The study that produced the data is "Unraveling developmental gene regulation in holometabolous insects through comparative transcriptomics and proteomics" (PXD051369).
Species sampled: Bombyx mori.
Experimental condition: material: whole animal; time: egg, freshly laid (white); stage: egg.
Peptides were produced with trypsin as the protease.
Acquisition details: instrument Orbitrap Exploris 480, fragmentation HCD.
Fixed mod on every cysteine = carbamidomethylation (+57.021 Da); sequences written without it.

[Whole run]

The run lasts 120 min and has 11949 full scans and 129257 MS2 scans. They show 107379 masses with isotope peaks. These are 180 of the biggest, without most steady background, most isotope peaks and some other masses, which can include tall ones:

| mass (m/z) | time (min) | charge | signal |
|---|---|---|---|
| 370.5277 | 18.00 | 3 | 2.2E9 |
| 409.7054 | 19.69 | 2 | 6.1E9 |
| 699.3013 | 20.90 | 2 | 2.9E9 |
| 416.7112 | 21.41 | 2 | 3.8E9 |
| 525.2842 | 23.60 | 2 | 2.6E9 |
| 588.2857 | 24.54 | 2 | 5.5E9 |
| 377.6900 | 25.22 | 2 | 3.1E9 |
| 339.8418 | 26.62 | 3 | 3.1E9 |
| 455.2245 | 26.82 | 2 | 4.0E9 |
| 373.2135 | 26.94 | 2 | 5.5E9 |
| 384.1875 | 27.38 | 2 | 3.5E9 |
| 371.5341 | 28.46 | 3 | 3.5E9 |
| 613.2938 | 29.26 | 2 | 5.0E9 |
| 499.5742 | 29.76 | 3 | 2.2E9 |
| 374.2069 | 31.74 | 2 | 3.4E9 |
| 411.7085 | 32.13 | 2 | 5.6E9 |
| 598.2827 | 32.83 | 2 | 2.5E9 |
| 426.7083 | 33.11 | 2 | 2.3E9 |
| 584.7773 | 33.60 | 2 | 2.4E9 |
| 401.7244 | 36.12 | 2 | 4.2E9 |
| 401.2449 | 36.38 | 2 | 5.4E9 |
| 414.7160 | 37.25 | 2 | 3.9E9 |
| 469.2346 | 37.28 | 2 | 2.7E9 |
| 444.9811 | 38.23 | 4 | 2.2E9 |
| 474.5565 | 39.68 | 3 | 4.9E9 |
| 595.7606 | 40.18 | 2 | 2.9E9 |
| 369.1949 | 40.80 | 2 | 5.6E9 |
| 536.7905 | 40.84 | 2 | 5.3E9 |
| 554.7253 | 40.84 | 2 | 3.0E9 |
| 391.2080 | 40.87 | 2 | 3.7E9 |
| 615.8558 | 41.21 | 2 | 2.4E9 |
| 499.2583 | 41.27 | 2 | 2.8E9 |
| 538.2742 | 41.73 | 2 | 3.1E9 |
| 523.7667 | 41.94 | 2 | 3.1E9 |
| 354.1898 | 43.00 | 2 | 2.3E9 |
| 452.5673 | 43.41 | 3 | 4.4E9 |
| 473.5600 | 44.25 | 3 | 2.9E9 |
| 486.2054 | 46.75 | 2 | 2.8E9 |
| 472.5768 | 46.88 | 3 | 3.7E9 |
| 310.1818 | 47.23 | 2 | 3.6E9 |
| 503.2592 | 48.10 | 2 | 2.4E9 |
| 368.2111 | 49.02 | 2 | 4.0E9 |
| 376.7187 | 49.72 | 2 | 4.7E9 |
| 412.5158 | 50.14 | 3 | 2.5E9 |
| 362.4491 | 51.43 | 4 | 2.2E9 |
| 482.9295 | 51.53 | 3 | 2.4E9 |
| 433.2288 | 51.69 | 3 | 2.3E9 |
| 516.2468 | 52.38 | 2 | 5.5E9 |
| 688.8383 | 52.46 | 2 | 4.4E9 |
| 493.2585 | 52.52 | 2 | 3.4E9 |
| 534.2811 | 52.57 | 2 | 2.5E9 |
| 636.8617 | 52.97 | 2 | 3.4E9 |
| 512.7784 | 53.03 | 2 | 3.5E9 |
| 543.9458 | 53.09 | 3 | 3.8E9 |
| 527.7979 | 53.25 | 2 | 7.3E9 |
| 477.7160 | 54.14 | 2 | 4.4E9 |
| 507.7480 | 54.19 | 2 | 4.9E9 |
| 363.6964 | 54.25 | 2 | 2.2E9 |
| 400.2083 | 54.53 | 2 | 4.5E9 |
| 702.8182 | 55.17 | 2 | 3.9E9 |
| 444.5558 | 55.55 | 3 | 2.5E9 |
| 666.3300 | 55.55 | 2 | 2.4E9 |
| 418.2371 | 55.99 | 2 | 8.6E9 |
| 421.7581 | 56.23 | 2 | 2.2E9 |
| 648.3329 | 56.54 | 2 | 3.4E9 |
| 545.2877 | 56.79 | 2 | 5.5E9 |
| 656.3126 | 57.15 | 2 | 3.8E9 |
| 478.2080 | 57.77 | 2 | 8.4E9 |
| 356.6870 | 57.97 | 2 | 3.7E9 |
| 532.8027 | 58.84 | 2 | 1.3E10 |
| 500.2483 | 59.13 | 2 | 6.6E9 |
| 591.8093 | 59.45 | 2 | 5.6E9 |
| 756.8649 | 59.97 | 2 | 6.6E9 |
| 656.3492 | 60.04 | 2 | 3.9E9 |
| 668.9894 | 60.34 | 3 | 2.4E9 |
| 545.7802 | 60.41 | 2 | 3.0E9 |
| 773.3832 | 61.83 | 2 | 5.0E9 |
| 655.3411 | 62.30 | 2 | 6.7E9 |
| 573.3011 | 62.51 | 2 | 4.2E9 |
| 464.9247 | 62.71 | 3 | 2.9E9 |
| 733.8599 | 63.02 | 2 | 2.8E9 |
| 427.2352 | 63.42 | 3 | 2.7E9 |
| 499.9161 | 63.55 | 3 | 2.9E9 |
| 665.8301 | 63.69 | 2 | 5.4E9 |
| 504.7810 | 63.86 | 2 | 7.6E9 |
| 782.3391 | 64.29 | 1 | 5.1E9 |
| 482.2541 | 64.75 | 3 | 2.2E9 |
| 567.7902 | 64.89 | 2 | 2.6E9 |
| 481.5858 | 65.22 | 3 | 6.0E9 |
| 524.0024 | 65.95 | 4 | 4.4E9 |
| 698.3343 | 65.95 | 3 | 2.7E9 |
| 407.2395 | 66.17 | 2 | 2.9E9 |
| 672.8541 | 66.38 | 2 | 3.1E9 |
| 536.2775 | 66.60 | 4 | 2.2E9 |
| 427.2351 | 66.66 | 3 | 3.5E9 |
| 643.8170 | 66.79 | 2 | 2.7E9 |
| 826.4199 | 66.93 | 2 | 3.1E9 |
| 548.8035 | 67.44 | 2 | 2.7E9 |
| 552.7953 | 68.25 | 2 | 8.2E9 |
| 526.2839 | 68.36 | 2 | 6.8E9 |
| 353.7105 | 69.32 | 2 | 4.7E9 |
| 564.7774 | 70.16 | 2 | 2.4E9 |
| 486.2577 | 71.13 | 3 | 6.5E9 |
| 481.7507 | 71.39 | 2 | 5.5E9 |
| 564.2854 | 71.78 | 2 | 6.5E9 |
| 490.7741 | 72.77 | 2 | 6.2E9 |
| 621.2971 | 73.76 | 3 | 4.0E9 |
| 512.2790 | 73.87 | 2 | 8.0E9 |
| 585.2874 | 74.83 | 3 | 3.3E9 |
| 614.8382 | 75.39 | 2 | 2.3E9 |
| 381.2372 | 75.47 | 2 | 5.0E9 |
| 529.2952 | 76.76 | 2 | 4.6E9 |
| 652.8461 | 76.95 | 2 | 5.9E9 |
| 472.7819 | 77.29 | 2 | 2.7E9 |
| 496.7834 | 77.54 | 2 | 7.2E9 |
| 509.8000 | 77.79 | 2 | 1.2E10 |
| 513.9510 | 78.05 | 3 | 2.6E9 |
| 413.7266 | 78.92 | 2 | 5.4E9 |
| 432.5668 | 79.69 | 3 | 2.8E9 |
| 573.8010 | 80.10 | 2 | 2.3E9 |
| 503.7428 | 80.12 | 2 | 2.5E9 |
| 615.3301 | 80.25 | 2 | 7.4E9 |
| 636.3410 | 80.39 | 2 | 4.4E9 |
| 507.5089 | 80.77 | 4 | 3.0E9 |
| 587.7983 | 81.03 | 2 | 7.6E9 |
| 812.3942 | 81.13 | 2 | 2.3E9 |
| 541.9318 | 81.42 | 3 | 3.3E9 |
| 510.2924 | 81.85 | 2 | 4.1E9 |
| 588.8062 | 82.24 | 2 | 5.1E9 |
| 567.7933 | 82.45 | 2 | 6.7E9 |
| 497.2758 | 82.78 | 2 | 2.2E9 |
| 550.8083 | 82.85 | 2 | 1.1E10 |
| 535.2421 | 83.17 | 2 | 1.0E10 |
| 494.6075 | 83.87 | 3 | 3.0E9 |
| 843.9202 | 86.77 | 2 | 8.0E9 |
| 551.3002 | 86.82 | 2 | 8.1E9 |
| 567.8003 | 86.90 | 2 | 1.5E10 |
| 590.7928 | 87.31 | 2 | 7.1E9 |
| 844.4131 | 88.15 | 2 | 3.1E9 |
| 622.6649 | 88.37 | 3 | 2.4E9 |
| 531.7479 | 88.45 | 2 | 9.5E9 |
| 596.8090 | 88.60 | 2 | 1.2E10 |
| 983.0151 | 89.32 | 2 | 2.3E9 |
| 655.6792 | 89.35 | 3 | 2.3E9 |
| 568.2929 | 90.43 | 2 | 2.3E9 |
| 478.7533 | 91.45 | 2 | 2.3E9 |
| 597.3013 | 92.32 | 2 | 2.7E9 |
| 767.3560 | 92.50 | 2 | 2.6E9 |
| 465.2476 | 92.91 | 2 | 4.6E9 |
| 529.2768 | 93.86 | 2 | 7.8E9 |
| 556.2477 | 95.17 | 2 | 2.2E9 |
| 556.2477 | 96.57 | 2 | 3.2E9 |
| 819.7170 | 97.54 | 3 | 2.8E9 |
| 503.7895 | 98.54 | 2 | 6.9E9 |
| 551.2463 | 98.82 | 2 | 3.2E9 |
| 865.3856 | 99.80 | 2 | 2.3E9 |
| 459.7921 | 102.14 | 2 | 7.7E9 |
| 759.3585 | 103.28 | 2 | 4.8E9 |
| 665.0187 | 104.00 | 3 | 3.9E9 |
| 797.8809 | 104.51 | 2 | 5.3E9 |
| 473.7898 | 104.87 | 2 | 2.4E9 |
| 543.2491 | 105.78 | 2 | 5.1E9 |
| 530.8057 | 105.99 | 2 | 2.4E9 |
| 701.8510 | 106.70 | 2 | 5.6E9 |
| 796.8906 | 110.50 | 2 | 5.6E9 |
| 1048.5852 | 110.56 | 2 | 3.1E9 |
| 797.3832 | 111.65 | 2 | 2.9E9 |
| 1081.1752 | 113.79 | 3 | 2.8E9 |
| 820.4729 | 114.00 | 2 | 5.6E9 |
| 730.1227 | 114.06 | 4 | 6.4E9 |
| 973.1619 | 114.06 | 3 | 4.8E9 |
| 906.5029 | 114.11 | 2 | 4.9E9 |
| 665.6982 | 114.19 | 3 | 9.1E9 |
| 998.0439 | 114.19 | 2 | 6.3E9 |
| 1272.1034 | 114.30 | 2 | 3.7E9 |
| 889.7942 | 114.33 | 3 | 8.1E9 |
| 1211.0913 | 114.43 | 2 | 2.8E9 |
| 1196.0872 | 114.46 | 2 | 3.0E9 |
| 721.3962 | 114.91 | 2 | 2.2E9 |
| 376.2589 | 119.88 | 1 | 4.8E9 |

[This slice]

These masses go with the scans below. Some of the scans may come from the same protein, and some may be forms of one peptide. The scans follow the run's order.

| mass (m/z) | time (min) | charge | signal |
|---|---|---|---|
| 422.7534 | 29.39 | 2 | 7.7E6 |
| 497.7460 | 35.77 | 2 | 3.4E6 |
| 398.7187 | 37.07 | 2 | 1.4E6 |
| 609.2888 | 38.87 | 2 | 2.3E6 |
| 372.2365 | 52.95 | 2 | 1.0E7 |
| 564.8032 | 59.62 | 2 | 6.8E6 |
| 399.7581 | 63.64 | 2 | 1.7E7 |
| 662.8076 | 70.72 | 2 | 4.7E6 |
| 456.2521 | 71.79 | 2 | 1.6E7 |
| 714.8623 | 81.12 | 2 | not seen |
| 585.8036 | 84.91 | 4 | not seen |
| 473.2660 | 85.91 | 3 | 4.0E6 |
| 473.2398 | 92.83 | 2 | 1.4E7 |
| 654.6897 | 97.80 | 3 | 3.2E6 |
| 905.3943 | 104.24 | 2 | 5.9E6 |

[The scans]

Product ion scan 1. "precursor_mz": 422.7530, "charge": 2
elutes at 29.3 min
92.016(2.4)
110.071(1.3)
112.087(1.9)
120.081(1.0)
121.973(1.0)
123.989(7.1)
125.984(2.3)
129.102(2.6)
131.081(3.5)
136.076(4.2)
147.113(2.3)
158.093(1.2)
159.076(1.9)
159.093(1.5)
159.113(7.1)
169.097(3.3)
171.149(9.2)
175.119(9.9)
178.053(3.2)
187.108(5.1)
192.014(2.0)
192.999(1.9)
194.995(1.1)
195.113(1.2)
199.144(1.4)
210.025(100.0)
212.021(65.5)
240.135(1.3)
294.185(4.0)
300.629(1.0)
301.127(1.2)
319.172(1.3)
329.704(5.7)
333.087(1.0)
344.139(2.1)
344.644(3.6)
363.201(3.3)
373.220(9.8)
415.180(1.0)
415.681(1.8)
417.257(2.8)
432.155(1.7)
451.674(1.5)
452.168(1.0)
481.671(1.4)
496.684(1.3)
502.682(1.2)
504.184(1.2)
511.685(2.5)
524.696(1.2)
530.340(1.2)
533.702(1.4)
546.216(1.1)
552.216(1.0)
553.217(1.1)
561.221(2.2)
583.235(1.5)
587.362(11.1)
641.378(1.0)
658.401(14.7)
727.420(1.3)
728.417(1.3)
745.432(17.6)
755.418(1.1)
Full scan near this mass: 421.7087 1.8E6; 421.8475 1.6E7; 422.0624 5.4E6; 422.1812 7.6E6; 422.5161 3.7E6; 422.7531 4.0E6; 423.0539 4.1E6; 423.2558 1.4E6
Interpreted peaks: 112.087 R-NH3 immonium | 158.093 y1-NH3 | 159.113 a2 | 169.097 b2-H2O | 175.119 y1 | 187.108 b2 | 329.704 y5^2 | 373.220 y6^2 | 417.257 y3 | 530.340 y4 | 641.378 y5-NH3 | 658.401 y5 | 727.420 y6-H2O | 745.432 y6
Possible peptides: {"VSQLKNR": "good, 90%"}
From: THAP-type domain-containing protein (A0A8R2HTR9)

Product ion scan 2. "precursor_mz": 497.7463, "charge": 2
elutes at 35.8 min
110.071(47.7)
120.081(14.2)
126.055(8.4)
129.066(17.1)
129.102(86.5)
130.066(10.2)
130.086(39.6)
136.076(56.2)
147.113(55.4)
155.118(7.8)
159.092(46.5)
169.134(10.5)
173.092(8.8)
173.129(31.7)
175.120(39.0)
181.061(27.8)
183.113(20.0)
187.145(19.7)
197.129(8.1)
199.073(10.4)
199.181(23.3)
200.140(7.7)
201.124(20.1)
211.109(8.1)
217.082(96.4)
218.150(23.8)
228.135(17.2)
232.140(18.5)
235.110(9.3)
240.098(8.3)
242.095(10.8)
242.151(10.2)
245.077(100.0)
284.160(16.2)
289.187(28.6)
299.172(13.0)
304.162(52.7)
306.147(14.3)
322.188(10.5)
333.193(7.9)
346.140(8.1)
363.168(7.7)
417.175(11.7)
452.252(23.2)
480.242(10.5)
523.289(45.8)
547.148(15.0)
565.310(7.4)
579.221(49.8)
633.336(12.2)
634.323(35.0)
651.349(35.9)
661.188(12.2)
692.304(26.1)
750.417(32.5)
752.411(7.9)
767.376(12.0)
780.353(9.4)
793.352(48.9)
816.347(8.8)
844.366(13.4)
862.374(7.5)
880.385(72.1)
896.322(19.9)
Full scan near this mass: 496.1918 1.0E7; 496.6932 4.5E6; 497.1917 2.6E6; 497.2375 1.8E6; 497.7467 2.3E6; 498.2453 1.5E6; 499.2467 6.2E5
Interpreted peaks: 129.102 y1-H2O | 130.086 y1-NH3 | 136.076 Y immonium | 147.113 y1 | 200.140 y2-H2O | 201.124 y2-NH3 | 217.082 a2 | 218.150 y2 | 245.077 b2 | 289.187 y3 | 299.172 internal VQA | 306.147 internal AYA | 363.168 internal QAY | 452.252 y4 | 523.289 y5 | 634.323 y6-NH3 | 651.349 y6 | 750.417 y7
Possible peptides: {"DEVQAYAAK": "firm, 99%"}
From: AP-2 complex subunit alpha (101739513, A0A8R1WR37)

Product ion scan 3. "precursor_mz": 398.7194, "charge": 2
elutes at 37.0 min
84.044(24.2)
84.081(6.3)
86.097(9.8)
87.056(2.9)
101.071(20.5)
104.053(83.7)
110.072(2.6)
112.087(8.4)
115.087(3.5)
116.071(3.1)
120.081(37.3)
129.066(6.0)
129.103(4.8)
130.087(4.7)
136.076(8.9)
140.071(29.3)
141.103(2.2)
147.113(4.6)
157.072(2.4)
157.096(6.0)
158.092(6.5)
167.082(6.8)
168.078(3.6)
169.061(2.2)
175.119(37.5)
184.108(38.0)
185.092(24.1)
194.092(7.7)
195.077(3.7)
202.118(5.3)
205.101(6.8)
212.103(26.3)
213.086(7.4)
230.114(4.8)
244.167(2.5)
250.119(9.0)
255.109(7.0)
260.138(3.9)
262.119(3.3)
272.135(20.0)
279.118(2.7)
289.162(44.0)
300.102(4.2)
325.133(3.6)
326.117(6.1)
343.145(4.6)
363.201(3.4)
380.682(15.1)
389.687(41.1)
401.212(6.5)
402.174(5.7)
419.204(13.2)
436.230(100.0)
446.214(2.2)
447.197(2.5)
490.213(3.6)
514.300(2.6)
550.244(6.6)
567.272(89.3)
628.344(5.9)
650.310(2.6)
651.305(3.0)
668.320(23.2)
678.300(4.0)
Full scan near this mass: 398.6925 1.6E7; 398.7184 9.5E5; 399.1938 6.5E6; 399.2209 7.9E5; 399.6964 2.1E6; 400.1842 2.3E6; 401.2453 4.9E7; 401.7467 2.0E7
Interpreted peaks: 84.044 E-H2O immonium | 86.097 L/I immonium | 87.056 N immonium | 112.087 R-NH3 immonium | 141.103 a2 | 158.092 y1-NH3 | 175.119 y1 | 363.201 y6^2 | 401.212 y3 | 514.300 y4 | 628.344 y5
Possible peptides: {"APNLPER": "good, 90%"}
From: Karst (A0A8R2M7B4)

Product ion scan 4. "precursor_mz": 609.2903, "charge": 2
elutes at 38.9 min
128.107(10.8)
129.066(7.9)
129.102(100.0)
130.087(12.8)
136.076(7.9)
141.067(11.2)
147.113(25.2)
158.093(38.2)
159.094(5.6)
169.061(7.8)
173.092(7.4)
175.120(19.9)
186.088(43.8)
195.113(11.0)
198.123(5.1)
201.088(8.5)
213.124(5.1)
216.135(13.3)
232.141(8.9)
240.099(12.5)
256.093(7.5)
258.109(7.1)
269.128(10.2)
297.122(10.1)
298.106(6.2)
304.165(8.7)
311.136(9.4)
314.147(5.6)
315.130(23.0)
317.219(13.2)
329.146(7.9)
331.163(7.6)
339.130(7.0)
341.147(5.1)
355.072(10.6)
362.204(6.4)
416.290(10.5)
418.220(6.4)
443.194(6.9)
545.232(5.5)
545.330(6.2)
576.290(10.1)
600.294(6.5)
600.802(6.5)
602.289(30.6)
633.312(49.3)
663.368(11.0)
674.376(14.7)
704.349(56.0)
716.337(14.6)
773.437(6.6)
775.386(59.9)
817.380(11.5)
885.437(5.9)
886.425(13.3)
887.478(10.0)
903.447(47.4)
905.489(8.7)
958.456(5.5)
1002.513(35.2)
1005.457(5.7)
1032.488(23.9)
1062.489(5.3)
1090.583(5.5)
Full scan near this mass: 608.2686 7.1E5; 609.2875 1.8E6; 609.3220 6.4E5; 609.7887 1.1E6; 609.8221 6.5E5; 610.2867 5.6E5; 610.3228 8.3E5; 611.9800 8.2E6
Interpreted peaks: 129.066 internal AG | 158.093 a2 | 159.094 W immonium | 169.061 b2-NH3 | 173.092 internal AE-CO | 175.120 y1 | 186.088 b2 | 201.088 internal AE | 232.141 y2 | 240.099 internal EQ-H2O | 258.109 internal EQ | 297.122 b3-H2O | 298.106 b3-NH3 | 311.136 internal AEQ-H2O | 315.130 b3 | 329.146 internal AEQ | 418.220 y3 | 443.194 b4 | 576.290 y5 | 633.312 y6 | 704.349 y7 | 775.386 y8 | 885.437 y9-H2O | 886.425 y9-NH3 | 903.447 y9 | 1032.488 y10
Possible peptides: {"NAEQAAGGTWGR": "good, 90%"}
From: Karst (A0A8R2M7B4)

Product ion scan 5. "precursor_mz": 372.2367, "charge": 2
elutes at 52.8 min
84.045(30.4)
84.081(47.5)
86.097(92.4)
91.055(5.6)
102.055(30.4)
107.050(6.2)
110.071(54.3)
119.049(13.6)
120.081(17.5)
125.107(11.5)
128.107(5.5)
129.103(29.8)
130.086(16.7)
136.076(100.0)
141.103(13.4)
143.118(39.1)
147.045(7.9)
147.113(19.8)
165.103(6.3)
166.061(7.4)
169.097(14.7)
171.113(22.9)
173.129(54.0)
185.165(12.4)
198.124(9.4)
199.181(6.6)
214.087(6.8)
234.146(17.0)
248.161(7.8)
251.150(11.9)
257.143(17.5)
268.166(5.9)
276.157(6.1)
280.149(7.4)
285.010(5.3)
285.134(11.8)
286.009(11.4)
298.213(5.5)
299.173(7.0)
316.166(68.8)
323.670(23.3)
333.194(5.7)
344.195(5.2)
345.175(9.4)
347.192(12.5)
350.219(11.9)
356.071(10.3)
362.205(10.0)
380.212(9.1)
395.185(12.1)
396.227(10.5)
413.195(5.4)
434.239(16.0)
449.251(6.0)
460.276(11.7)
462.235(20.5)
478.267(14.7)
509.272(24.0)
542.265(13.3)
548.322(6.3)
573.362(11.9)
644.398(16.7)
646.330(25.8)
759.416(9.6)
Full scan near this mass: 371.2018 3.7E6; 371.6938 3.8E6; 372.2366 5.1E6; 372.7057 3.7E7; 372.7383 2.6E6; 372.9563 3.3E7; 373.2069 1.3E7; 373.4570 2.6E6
Interpreted peaks: 84.045 E-H2O immonium | 84.081 K-NH3 immonium | 86.097 L/I immonium | 102.055 E immonium | 129.103 y1-H2O | 130.086 y1-NH3 | 143.118 a2 | 147.113 y1 | 171.113 b2 | 276.157 y2 | 298.213 internal AIL | 347.192 y3 | 460.276 y4 | 573.362 y5 | 644.398 y6
Possible peptides: {"VAILAEK": "tentative, 60%", "VALLAEK": "speculative, 30%"}
These differ only by I and L, which have the same mass.
From: AP-2 complex subunit alpha (101739513, A0A8R1WR37)

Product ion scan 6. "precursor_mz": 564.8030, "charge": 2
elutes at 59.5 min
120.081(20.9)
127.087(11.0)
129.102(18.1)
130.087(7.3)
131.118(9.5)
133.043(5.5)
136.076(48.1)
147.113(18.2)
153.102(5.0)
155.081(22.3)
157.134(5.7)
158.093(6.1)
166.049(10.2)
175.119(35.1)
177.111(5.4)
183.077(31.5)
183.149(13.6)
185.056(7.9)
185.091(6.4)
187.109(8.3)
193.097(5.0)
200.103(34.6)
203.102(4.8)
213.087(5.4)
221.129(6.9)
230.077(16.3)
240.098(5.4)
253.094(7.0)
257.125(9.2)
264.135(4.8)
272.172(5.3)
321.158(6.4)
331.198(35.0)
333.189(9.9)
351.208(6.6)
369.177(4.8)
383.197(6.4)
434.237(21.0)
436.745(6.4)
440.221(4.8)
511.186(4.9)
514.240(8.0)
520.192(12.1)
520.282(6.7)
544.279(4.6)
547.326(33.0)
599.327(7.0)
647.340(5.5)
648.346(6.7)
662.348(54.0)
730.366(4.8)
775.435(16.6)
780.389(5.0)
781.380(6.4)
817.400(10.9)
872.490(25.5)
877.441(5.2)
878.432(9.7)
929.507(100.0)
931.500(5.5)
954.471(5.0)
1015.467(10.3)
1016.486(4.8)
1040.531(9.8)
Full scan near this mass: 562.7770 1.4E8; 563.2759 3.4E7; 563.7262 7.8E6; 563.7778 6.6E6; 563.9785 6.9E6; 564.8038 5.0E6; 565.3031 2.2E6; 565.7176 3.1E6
Interpreted peaks: 127.087 internal GP-CO | 155.081 internal GP | 158.093 y1-NH3 | 175.119 y1 | 183.077 b2-NH3 | 200.103 b2 | 240.098 b3-NH3 | 257.125 b3 | 333.189 y3 | 434.237 y4 | 436.745 y8^2 | 520.282 y10-H2O^2 | 547.326 y5 | 662.348 y6 | 775.435 y7 | 872.490 y8 | 929.507 y9 | 1040.531 y10-NH3
Possible peptides: {"AQGPIDLTGTR": "firm, 99%"}
From: AP-2 complex subunit alpha (101739513, A0A8R1WR37)

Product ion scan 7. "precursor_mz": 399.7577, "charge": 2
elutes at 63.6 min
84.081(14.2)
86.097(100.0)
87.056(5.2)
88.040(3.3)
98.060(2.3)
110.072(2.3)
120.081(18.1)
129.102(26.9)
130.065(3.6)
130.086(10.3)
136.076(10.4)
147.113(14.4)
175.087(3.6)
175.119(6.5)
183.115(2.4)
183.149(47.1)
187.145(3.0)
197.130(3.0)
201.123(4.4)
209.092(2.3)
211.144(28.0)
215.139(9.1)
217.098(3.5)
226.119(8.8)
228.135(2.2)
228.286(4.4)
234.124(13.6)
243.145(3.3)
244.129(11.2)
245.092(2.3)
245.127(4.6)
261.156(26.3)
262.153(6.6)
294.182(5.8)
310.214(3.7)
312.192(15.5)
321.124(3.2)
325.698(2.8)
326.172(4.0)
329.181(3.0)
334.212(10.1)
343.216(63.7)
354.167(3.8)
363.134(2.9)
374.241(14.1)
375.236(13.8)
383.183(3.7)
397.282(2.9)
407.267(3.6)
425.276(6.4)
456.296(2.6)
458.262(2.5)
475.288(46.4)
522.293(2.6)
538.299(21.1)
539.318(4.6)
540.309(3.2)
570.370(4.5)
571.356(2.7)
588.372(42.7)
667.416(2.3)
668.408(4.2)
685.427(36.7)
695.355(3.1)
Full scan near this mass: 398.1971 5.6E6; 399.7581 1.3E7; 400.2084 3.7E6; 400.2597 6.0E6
Interpreted peaks: 84.081 K-NH3 immonium | 86.097 L/I immonium | 87.056 N immonium | 129.102 y1-H2O | 130.086 y1-NH3 | 147.113 y1 | 183.149 a2 | 187.145 internal LT-CO | 197.130 internal LT-H2O | 211.144 b2 | 215.139 internal LT | 228.135 internal LN | 243.145 y2-H2O | 244.129 y2-NH3 | 261.156 y2 | 294.182 internal PLT-H2O | 312.192 internal PLT | 329.181 internal TLN | 334.212 y6-H2O^2 | 343.216 y6^2 | 374.241 y3 | 397.282 a4 | 407.267 b4-H2O | 425.276 b4 | 458.262 y4-NH3 | 475.288 y4 | 539.318 internal PLTLN | 588.372 y5 | 667.416 y6-H2O | 685.427 y6
Possible peptides: {"LPLTLNK": "good, 95%"}
From: AP-2 complex subunit alpha (101739513, A0A8R1WR37)

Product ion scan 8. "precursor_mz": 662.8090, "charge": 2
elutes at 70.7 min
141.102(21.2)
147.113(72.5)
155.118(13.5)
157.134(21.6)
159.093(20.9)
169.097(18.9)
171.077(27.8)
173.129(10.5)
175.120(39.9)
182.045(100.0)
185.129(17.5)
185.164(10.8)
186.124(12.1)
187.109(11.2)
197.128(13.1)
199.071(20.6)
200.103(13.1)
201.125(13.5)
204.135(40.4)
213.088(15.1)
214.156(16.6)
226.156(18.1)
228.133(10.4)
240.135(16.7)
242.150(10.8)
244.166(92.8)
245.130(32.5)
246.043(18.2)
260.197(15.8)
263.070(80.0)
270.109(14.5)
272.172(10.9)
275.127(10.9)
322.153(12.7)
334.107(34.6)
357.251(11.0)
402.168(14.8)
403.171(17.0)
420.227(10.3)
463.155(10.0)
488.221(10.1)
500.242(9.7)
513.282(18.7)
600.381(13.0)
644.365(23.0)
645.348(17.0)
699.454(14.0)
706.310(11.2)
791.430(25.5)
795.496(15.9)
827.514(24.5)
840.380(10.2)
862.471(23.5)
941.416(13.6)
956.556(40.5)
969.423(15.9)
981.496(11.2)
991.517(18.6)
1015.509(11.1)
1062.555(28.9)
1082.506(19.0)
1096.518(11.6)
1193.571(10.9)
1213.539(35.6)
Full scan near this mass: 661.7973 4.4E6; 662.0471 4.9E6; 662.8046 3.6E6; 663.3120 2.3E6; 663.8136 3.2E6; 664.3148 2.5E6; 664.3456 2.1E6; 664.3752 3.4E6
Interpreted peaks: 147.113 y1 | 199.071 b2-CH4SO | 226.156 y2-H2O | 244.166 y2 | 263.070 b2 | 270.109 b3-CH4SO | 334.107 b3 | 357.251 y3 | 463.155 b4 | 644.365 y6 | 791.430 y7 | 862.471 y8 | 991.517 y9 | 1062.555 y10
Possible peptides: {"DM[Oxidation]AEAFGTEIPK": "firm, 99%"}
From: AP-2 complex subunit alpha (101739513, A0A8R1WR37)

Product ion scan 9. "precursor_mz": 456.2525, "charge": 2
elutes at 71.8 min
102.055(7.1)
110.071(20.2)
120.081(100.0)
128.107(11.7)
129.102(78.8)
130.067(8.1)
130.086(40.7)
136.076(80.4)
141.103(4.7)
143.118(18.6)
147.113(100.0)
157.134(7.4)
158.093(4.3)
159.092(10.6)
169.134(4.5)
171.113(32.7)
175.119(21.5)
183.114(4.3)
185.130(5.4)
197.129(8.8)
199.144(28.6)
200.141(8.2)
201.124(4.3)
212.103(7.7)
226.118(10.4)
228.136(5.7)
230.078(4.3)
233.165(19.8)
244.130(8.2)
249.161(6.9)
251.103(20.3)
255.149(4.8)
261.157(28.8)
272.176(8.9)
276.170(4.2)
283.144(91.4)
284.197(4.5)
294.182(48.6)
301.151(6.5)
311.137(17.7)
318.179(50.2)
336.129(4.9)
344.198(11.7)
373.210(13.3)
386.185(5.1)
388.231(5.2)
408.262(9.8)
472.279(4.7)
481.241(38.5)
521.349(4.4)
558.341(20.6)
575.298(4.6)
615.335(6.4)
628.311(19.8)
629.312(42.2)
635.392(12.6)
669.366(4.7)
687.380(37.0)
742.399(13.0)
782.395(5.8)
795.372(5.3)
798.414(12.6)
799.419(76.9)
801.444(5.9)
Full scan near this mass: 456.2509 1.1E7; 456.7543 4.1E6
Interpreted peaks: 120.081 F immonium | 129.102 y1-H2O | 130.086 y1-NH3 | 136.076 Y immonium | 143.118 a2 | 147.113 y1 | 171.113 b2 | 244.130 y2-NH3 | 261.157 y2 | 284.197 b3 | 301.151 y3-NH3 | 318.179 y3 | 481.241 y4 | 628.311 y5 | 798.414 y7
Possible peptides: {"IGLFYGNK": "firm, 99%"}
From: AP-2 complex subunit alpha (101739513, A0A8R1WR37)

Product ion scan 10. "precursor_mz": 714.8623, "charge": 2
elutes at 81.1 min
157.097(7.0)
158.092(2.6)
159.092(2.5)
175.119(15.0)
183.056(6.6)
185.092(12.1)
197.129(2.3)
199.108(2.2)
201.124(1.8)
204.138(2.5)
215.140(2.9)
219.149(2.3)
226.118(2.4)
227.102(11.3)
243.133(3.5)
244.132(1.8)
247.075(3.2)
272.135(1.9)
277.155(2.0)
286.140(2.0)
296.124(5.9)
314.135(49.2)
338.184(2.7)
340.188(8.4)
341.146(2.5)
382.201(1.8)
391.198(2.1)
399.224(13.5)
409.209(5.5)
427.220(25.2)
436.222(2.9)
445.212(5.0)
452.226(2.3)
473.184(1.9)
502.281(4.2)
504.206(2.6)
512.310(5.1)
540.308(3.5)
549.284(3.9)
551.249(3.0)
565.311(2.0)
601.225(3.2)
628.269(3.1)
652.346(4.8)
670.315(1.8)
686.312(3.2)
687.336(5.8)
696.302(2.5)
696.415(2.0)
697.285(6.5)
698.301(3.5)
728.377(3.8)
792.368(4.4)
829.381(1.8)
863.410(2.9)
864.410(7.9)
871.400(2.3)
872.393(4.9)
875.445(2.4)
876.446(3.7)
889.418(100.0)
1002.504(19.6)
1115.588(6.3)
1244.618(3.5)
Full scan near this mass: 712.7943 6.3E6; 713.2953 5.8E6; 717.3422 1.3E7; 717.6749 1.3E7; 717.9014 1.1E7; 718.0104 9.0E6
Interpreted peaks: 157.097 a2 | 158.092 y1-NH3 | 159.092 W immonium | 175.119 y1 | 185.092 b2 | 199.108 internal PE-CO | 215.140 internal EI-CO | 227.102 internal PE | 243.133 internal EI | 286.140 a3 | 296.124 b3-H2O | 314.135 b3 | 340.188 internal PEI | 341.146 internal PGGE | 399.224 a4 | 409.209 b4-H2O | 427.220 b4 | 445.212 y8^2 | 512.310 a5 | 540.308 b5 | 549.284 y4 | 792.368 y7 | 871.400 y8-H2O | 872.393 y8-NH3 | 889.418 y8 | 1002.504 y9 | 1115.588 y10
Possible peptides: {"SPEIIPGGEWTSR": "firm, 99%"}
From: AP-2 complex subunit alpha (101739513, A0A8R1WR37)

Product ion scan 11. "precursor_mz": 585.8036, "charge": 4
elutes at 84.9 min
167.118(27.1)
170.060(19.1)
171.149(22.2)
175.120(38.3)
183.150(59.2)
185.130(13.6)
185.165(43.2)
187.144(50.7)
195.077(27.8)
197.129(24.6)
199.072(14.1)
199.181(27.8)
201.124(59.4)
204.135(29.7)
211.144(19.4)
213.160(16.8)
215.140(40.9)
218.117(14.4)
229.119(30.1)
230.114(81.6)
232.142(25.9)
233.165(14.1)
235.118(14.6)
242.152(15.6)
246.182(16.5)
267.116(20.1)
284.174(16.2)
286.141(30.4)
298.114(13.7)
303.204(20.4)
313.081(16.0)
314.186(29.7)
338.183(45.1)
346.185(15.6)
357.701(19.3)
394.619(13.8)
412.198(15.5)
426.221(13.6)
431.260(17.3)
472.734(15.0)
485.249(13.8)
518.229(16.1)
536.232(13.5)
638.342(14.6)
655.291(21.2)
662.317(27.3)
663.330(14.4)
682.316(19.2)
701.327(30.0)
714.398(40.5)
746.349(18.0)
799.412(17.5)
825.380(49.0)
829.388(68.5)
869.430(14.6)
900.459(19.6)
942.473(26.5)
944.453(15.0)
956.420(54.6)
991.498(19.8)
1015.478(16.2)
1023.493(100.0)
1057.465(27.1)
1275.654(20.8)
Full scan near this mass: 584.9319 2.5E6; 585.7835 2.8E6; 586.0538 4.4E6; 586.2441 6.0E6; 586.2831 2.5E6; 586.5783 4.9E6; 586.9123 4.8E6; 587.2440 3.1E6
Interpreted peaks: 230.114 b2 | 284.174 y2 | 799.412 y6 | 1275.654 y10
Possible peptides: {"TQFPIQNVHPELHWTDLHK": "speculative, 35%"}
From: AP-2 complex subunit alpha (101739513, A0A8R1WR37), if the peptide is right
Likely interfering peptide: DIIQTDYFR/2 at m/z 585.79, with 175.120 y1 | 229.119 b2 | 485.249 y3 | 701.327 y5 | 829.388 y6 | 942.473 y7

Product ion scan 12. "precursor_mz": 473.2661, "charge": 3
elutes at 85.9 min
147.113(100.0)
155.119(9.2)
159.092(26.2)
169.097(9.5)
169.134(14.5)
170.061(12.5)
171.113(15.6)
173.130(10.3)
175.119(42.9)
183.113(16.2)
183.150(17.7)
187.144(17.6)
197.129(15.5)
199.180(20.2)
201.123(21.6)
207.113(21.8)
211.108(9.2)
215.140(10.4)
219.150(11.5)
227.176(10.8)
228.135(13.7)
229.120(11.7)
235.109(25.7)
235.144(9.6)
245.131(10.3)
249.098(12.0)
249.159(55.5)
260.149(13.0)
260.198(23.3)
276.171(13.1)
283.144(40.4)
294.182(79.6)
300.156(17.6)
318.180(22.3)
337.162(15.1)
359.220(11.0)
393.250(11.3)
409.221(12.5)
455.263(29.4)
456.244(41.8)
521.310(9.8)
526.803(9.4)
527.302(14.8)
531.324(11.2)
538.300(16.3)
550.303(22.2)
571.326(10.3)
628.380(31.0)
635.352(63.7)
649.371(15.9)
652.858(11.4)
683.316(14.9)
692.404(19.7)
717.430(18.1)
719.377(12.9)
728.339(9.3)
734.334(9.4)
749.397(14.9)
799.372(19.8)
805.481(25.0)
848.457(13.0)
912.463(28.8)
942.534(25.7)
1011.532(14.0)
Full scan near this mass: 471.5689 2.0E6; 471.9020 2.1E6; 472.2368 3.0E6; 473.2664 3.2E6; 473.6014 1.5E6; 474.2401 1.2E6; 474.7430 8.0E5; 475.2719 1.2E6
Interpreted peaks: 147.113 y1 | 197.129 y3^2 | 249.159 a2 | 276.171 y2-H2O | 294.182 y2 | 300.156 internal LDA | 337.162 internal AQH | 393.250 y3 | 526.803 y9-H2O^2 | 571.326 y10^2 | 652.858 y11^2 | 692.404 y6 | 805.481 y7 | 912.463 b8 | 942.534 y8
Possible peptides: {"IYAQHLDALVFK": "firm, 99%"}
From: Karst (A0A8R2M7B4)

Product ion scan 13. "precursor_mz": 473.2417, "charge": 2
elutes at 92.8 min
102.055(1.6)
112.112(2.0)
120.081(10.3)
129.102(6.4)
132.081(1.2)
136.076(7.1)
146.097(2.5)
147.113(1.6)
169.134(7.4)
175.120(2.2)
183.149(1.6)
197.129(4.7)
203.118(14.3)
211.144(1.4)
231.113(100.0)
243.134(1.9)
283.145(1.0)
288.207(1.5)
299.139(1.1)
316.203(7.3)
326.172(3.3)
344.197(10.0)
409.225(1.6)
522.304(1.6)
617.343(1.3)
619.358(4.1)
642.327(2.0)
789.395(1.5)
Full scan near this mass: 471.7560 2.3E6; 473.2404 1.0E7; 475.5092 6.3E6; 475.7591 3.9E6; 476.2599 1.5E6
Interpreted peaks: 120.081 F immonium | 129.102 a2 | 147.113 y1 | 642.327 y6 | 789.395 y7
Possible peptides: {"GVFGGFFSK": "fair, 65%"}
From: Karst (A0A8R2M7B4), if the peptide is right

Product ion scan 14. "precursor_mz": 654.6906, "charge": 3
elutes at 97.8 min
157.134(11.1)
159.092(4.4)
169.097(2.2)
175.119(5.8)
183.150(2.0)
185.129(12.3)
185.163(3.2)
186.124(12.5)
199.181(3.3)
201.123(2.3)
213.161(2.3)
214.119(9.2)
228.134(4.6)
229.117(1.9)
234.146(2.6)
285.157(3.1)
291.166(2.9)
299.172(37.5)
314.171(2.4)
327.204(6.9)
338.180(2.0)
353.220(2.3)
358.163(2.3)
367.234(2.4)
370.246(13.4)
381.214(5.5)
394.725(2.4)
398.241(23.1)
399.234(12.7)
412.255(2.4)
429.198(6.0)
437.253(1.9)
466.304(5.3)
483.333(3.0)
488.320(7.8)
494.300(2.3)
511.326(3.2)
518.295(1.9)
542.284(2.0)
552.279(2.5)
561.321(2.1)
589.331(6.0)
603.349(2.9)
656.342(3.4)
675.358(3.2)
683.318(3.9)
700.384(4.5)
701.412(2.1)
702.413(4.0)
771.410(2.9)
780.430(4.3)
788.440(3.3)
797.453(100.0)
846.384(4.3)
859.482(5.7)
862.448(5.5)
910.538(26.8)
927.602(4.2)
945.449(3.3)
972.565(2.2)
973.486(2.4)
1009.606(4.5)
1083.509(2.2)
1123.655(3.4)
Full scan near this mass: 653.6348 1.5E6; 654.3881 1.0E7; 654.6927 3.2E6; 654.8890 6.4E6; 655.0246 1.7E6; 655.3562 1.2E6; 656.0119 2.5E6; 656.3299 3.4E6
Interpreted peaks: 234.146 y2 | 291.166 y3 | 338.180 b6^2 | 394.725 b7^2 | 518.295 y5 | 561.321 b5 | 589.331 y6 | 675.358 b6 | 702.413 y7 | 771.410 b7-NH3 | 788.440 b7 | 859.482 b8 | 862.448 y8 | 972.565 b9 | 973.486 y9-NH3
Possible peptides: {"NPIHVNLALQCIANIGSK": "good, 90%"}
From: AP-2 complex subunit alpha (101739513, A0A8R1WR37)
Likely interfering peptide: ALNVLPPDVLTR/2 at m/z 654.39, with 175.119 y1 | 185.129 b2 | 299.172 b3 | 398.241 b4 | 488.320 y4 | 511.326 b5 | 603.349 y5 | 797.453 y7 | 910.538 y8 | 1009.606 y9 | 1123.655 y10

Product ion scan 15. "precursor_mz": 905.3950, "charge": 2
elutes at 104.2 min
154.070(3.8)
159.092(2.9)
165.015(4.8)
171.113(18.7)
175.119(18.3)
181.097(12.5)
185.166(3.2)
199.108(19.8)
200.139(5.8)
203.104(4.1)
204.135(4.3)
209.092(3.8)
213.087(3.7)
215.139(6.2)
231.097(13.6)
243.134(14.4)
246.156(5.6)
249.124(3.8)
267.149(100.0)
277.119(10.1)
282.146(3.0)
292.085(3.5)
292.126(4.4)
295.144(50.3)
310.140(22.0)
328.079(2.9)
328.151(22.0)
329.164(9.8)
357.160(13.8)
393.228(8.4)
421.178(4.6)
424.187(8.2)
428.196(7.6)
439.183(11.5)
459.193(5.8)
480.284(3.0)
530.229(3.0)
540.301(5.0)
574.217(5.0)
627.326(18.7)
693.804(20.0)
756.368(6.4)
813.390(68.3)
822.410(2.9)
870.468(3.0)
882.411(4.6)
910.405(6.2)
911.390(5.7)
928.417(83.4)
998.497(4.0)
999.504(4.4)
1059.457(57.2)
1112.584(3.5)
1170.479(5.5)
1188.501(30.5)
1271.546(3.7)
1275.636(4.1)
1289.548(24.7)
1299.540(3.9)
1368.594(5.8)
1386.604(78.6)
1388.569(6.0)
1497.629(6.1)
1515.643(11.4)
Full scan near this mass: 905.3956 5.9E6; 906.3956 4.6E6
Interpreted peaks: 171.113 internal PT-CO | 175.119 y1 | 181.097 internal PT-H2O | 199.108 internal PT | 203.104 internal TE-CO | 213.087 internal TE-H2O | 231.097 internal TE | 246.156 y2 | 249.124 internal FE-CO | 267.149 a2 | 277.119 internal FE | 295.144 b2 | 310.140 internal EPT-H2O | 328.151 internal EPT | 393.228 y3 | 424.187 b3 | 459.193 internal PTEM | 530.229 y9^2 | 574.217 internal PTEMN[Deamidated] | 627.326 y5 | 693.804 y12^2 | 756.368 y6 | 813.390 y7 | 910.405 y8-H2O | 911.390 y8-NH3 | 928.417 y8 | 1059.457 y9 | 1170.479 y10-H2O | 1188.501 y10 | 1271.546 y11-H2O | 1289.548 y11 | 1368.594 y12-H2O | 1386.604 y12 | 1497.629 y13-H2O | 1515.643 y13
Possible peptides: {"FFEPTEMN[Deamidated]GESFFAR": "firm, 99%"}
From: AP-2 complex subunit alpha (101739513, A0A8R1WR37)

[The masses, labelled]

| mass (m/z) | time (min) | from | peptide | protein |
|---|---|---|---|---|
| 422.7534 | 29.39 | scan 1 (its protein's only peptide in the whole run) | VSQLKNR | THAP-type domain-containing protein (A0A8R2HTR9) (rests on one peptide) |
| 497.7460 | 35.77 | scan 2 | DEVQAYAAK | AP-2 complex subunit alpha (A0A8R1WR37) |
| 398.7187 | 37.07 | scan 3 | APNLPER | Karst (A0A8R2M7B4) |
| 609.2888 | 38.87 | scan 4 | NAEQAAGGTWGR | Karst (A0A8R2M7B4) |
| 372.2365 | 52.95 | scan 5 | VAILAEK (I or L uncertain) | AP-2 complex subunit alpha (A0A8R1WR37) |
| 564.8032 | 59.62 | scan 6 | AQGPIDLTGTR | AP-2 complex subunit alpha (A0A8R1WR37) |
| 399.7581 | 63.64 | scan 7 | LPLTLNK | AP-2 complex subunit alpha (A0A8R1WR37) |
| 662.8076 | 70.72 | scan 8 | DM[Oxidation]AEAFGTEIPK | AP-2 complex subunit alpha (A0A8R1WR37) |
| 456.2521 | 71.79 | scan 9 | IGLFYGNK | AP-2 complex subunit alpha (A0A8R1WR37) |
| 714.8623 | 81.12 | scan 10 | SPEIIPGGEWTSR | AP-2 complex subunit alpha (A0A8R1WR37) |
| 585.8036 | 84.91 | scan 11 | TQFPIQNVHPELHWTDLHK (only a guess) | AP-2 complex subunit alpha (A0A8R1WR37), if the peptide is right |
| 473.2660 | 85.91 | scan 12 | IYAQHLDALVFK | Karst (A0A8R2M7B4) |
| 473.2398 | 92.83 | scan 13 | GVFGGFFSK (uncertain) | Karst (A0A8R2M7B4), if the peptide is right |
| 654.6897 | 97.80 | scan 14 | NPIHVNLALQCIANIGSK | AP-2 complex subunit alpha (A0A8R1WR37) |
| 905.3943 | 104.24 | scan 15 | FFEPTEMN[Deamidated]GESFFAR | AP-2 complex subunit alpha (A0A8R1WR37) |

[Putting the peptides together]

- Scans 2, 5, 6, 7, 8, 9, 10, 14 and 15: 9 peptides of AP-2 complex subunit alpha (101739513, A0A8R1WR37). These scans cover residues 123-152, 178-190, 428-434, 473-481, 730-737, 809-830 and 847-857 of its 929 residues. Scan 11 may belong here too.
- Scans 3, 4 and 12: 3 peptides of Karst (A0A8R2M7B4). These scans cover residues 3526-3537, 3931-3942 and 3991-3997 of its 4123 residues. Scan 13 may belong here too.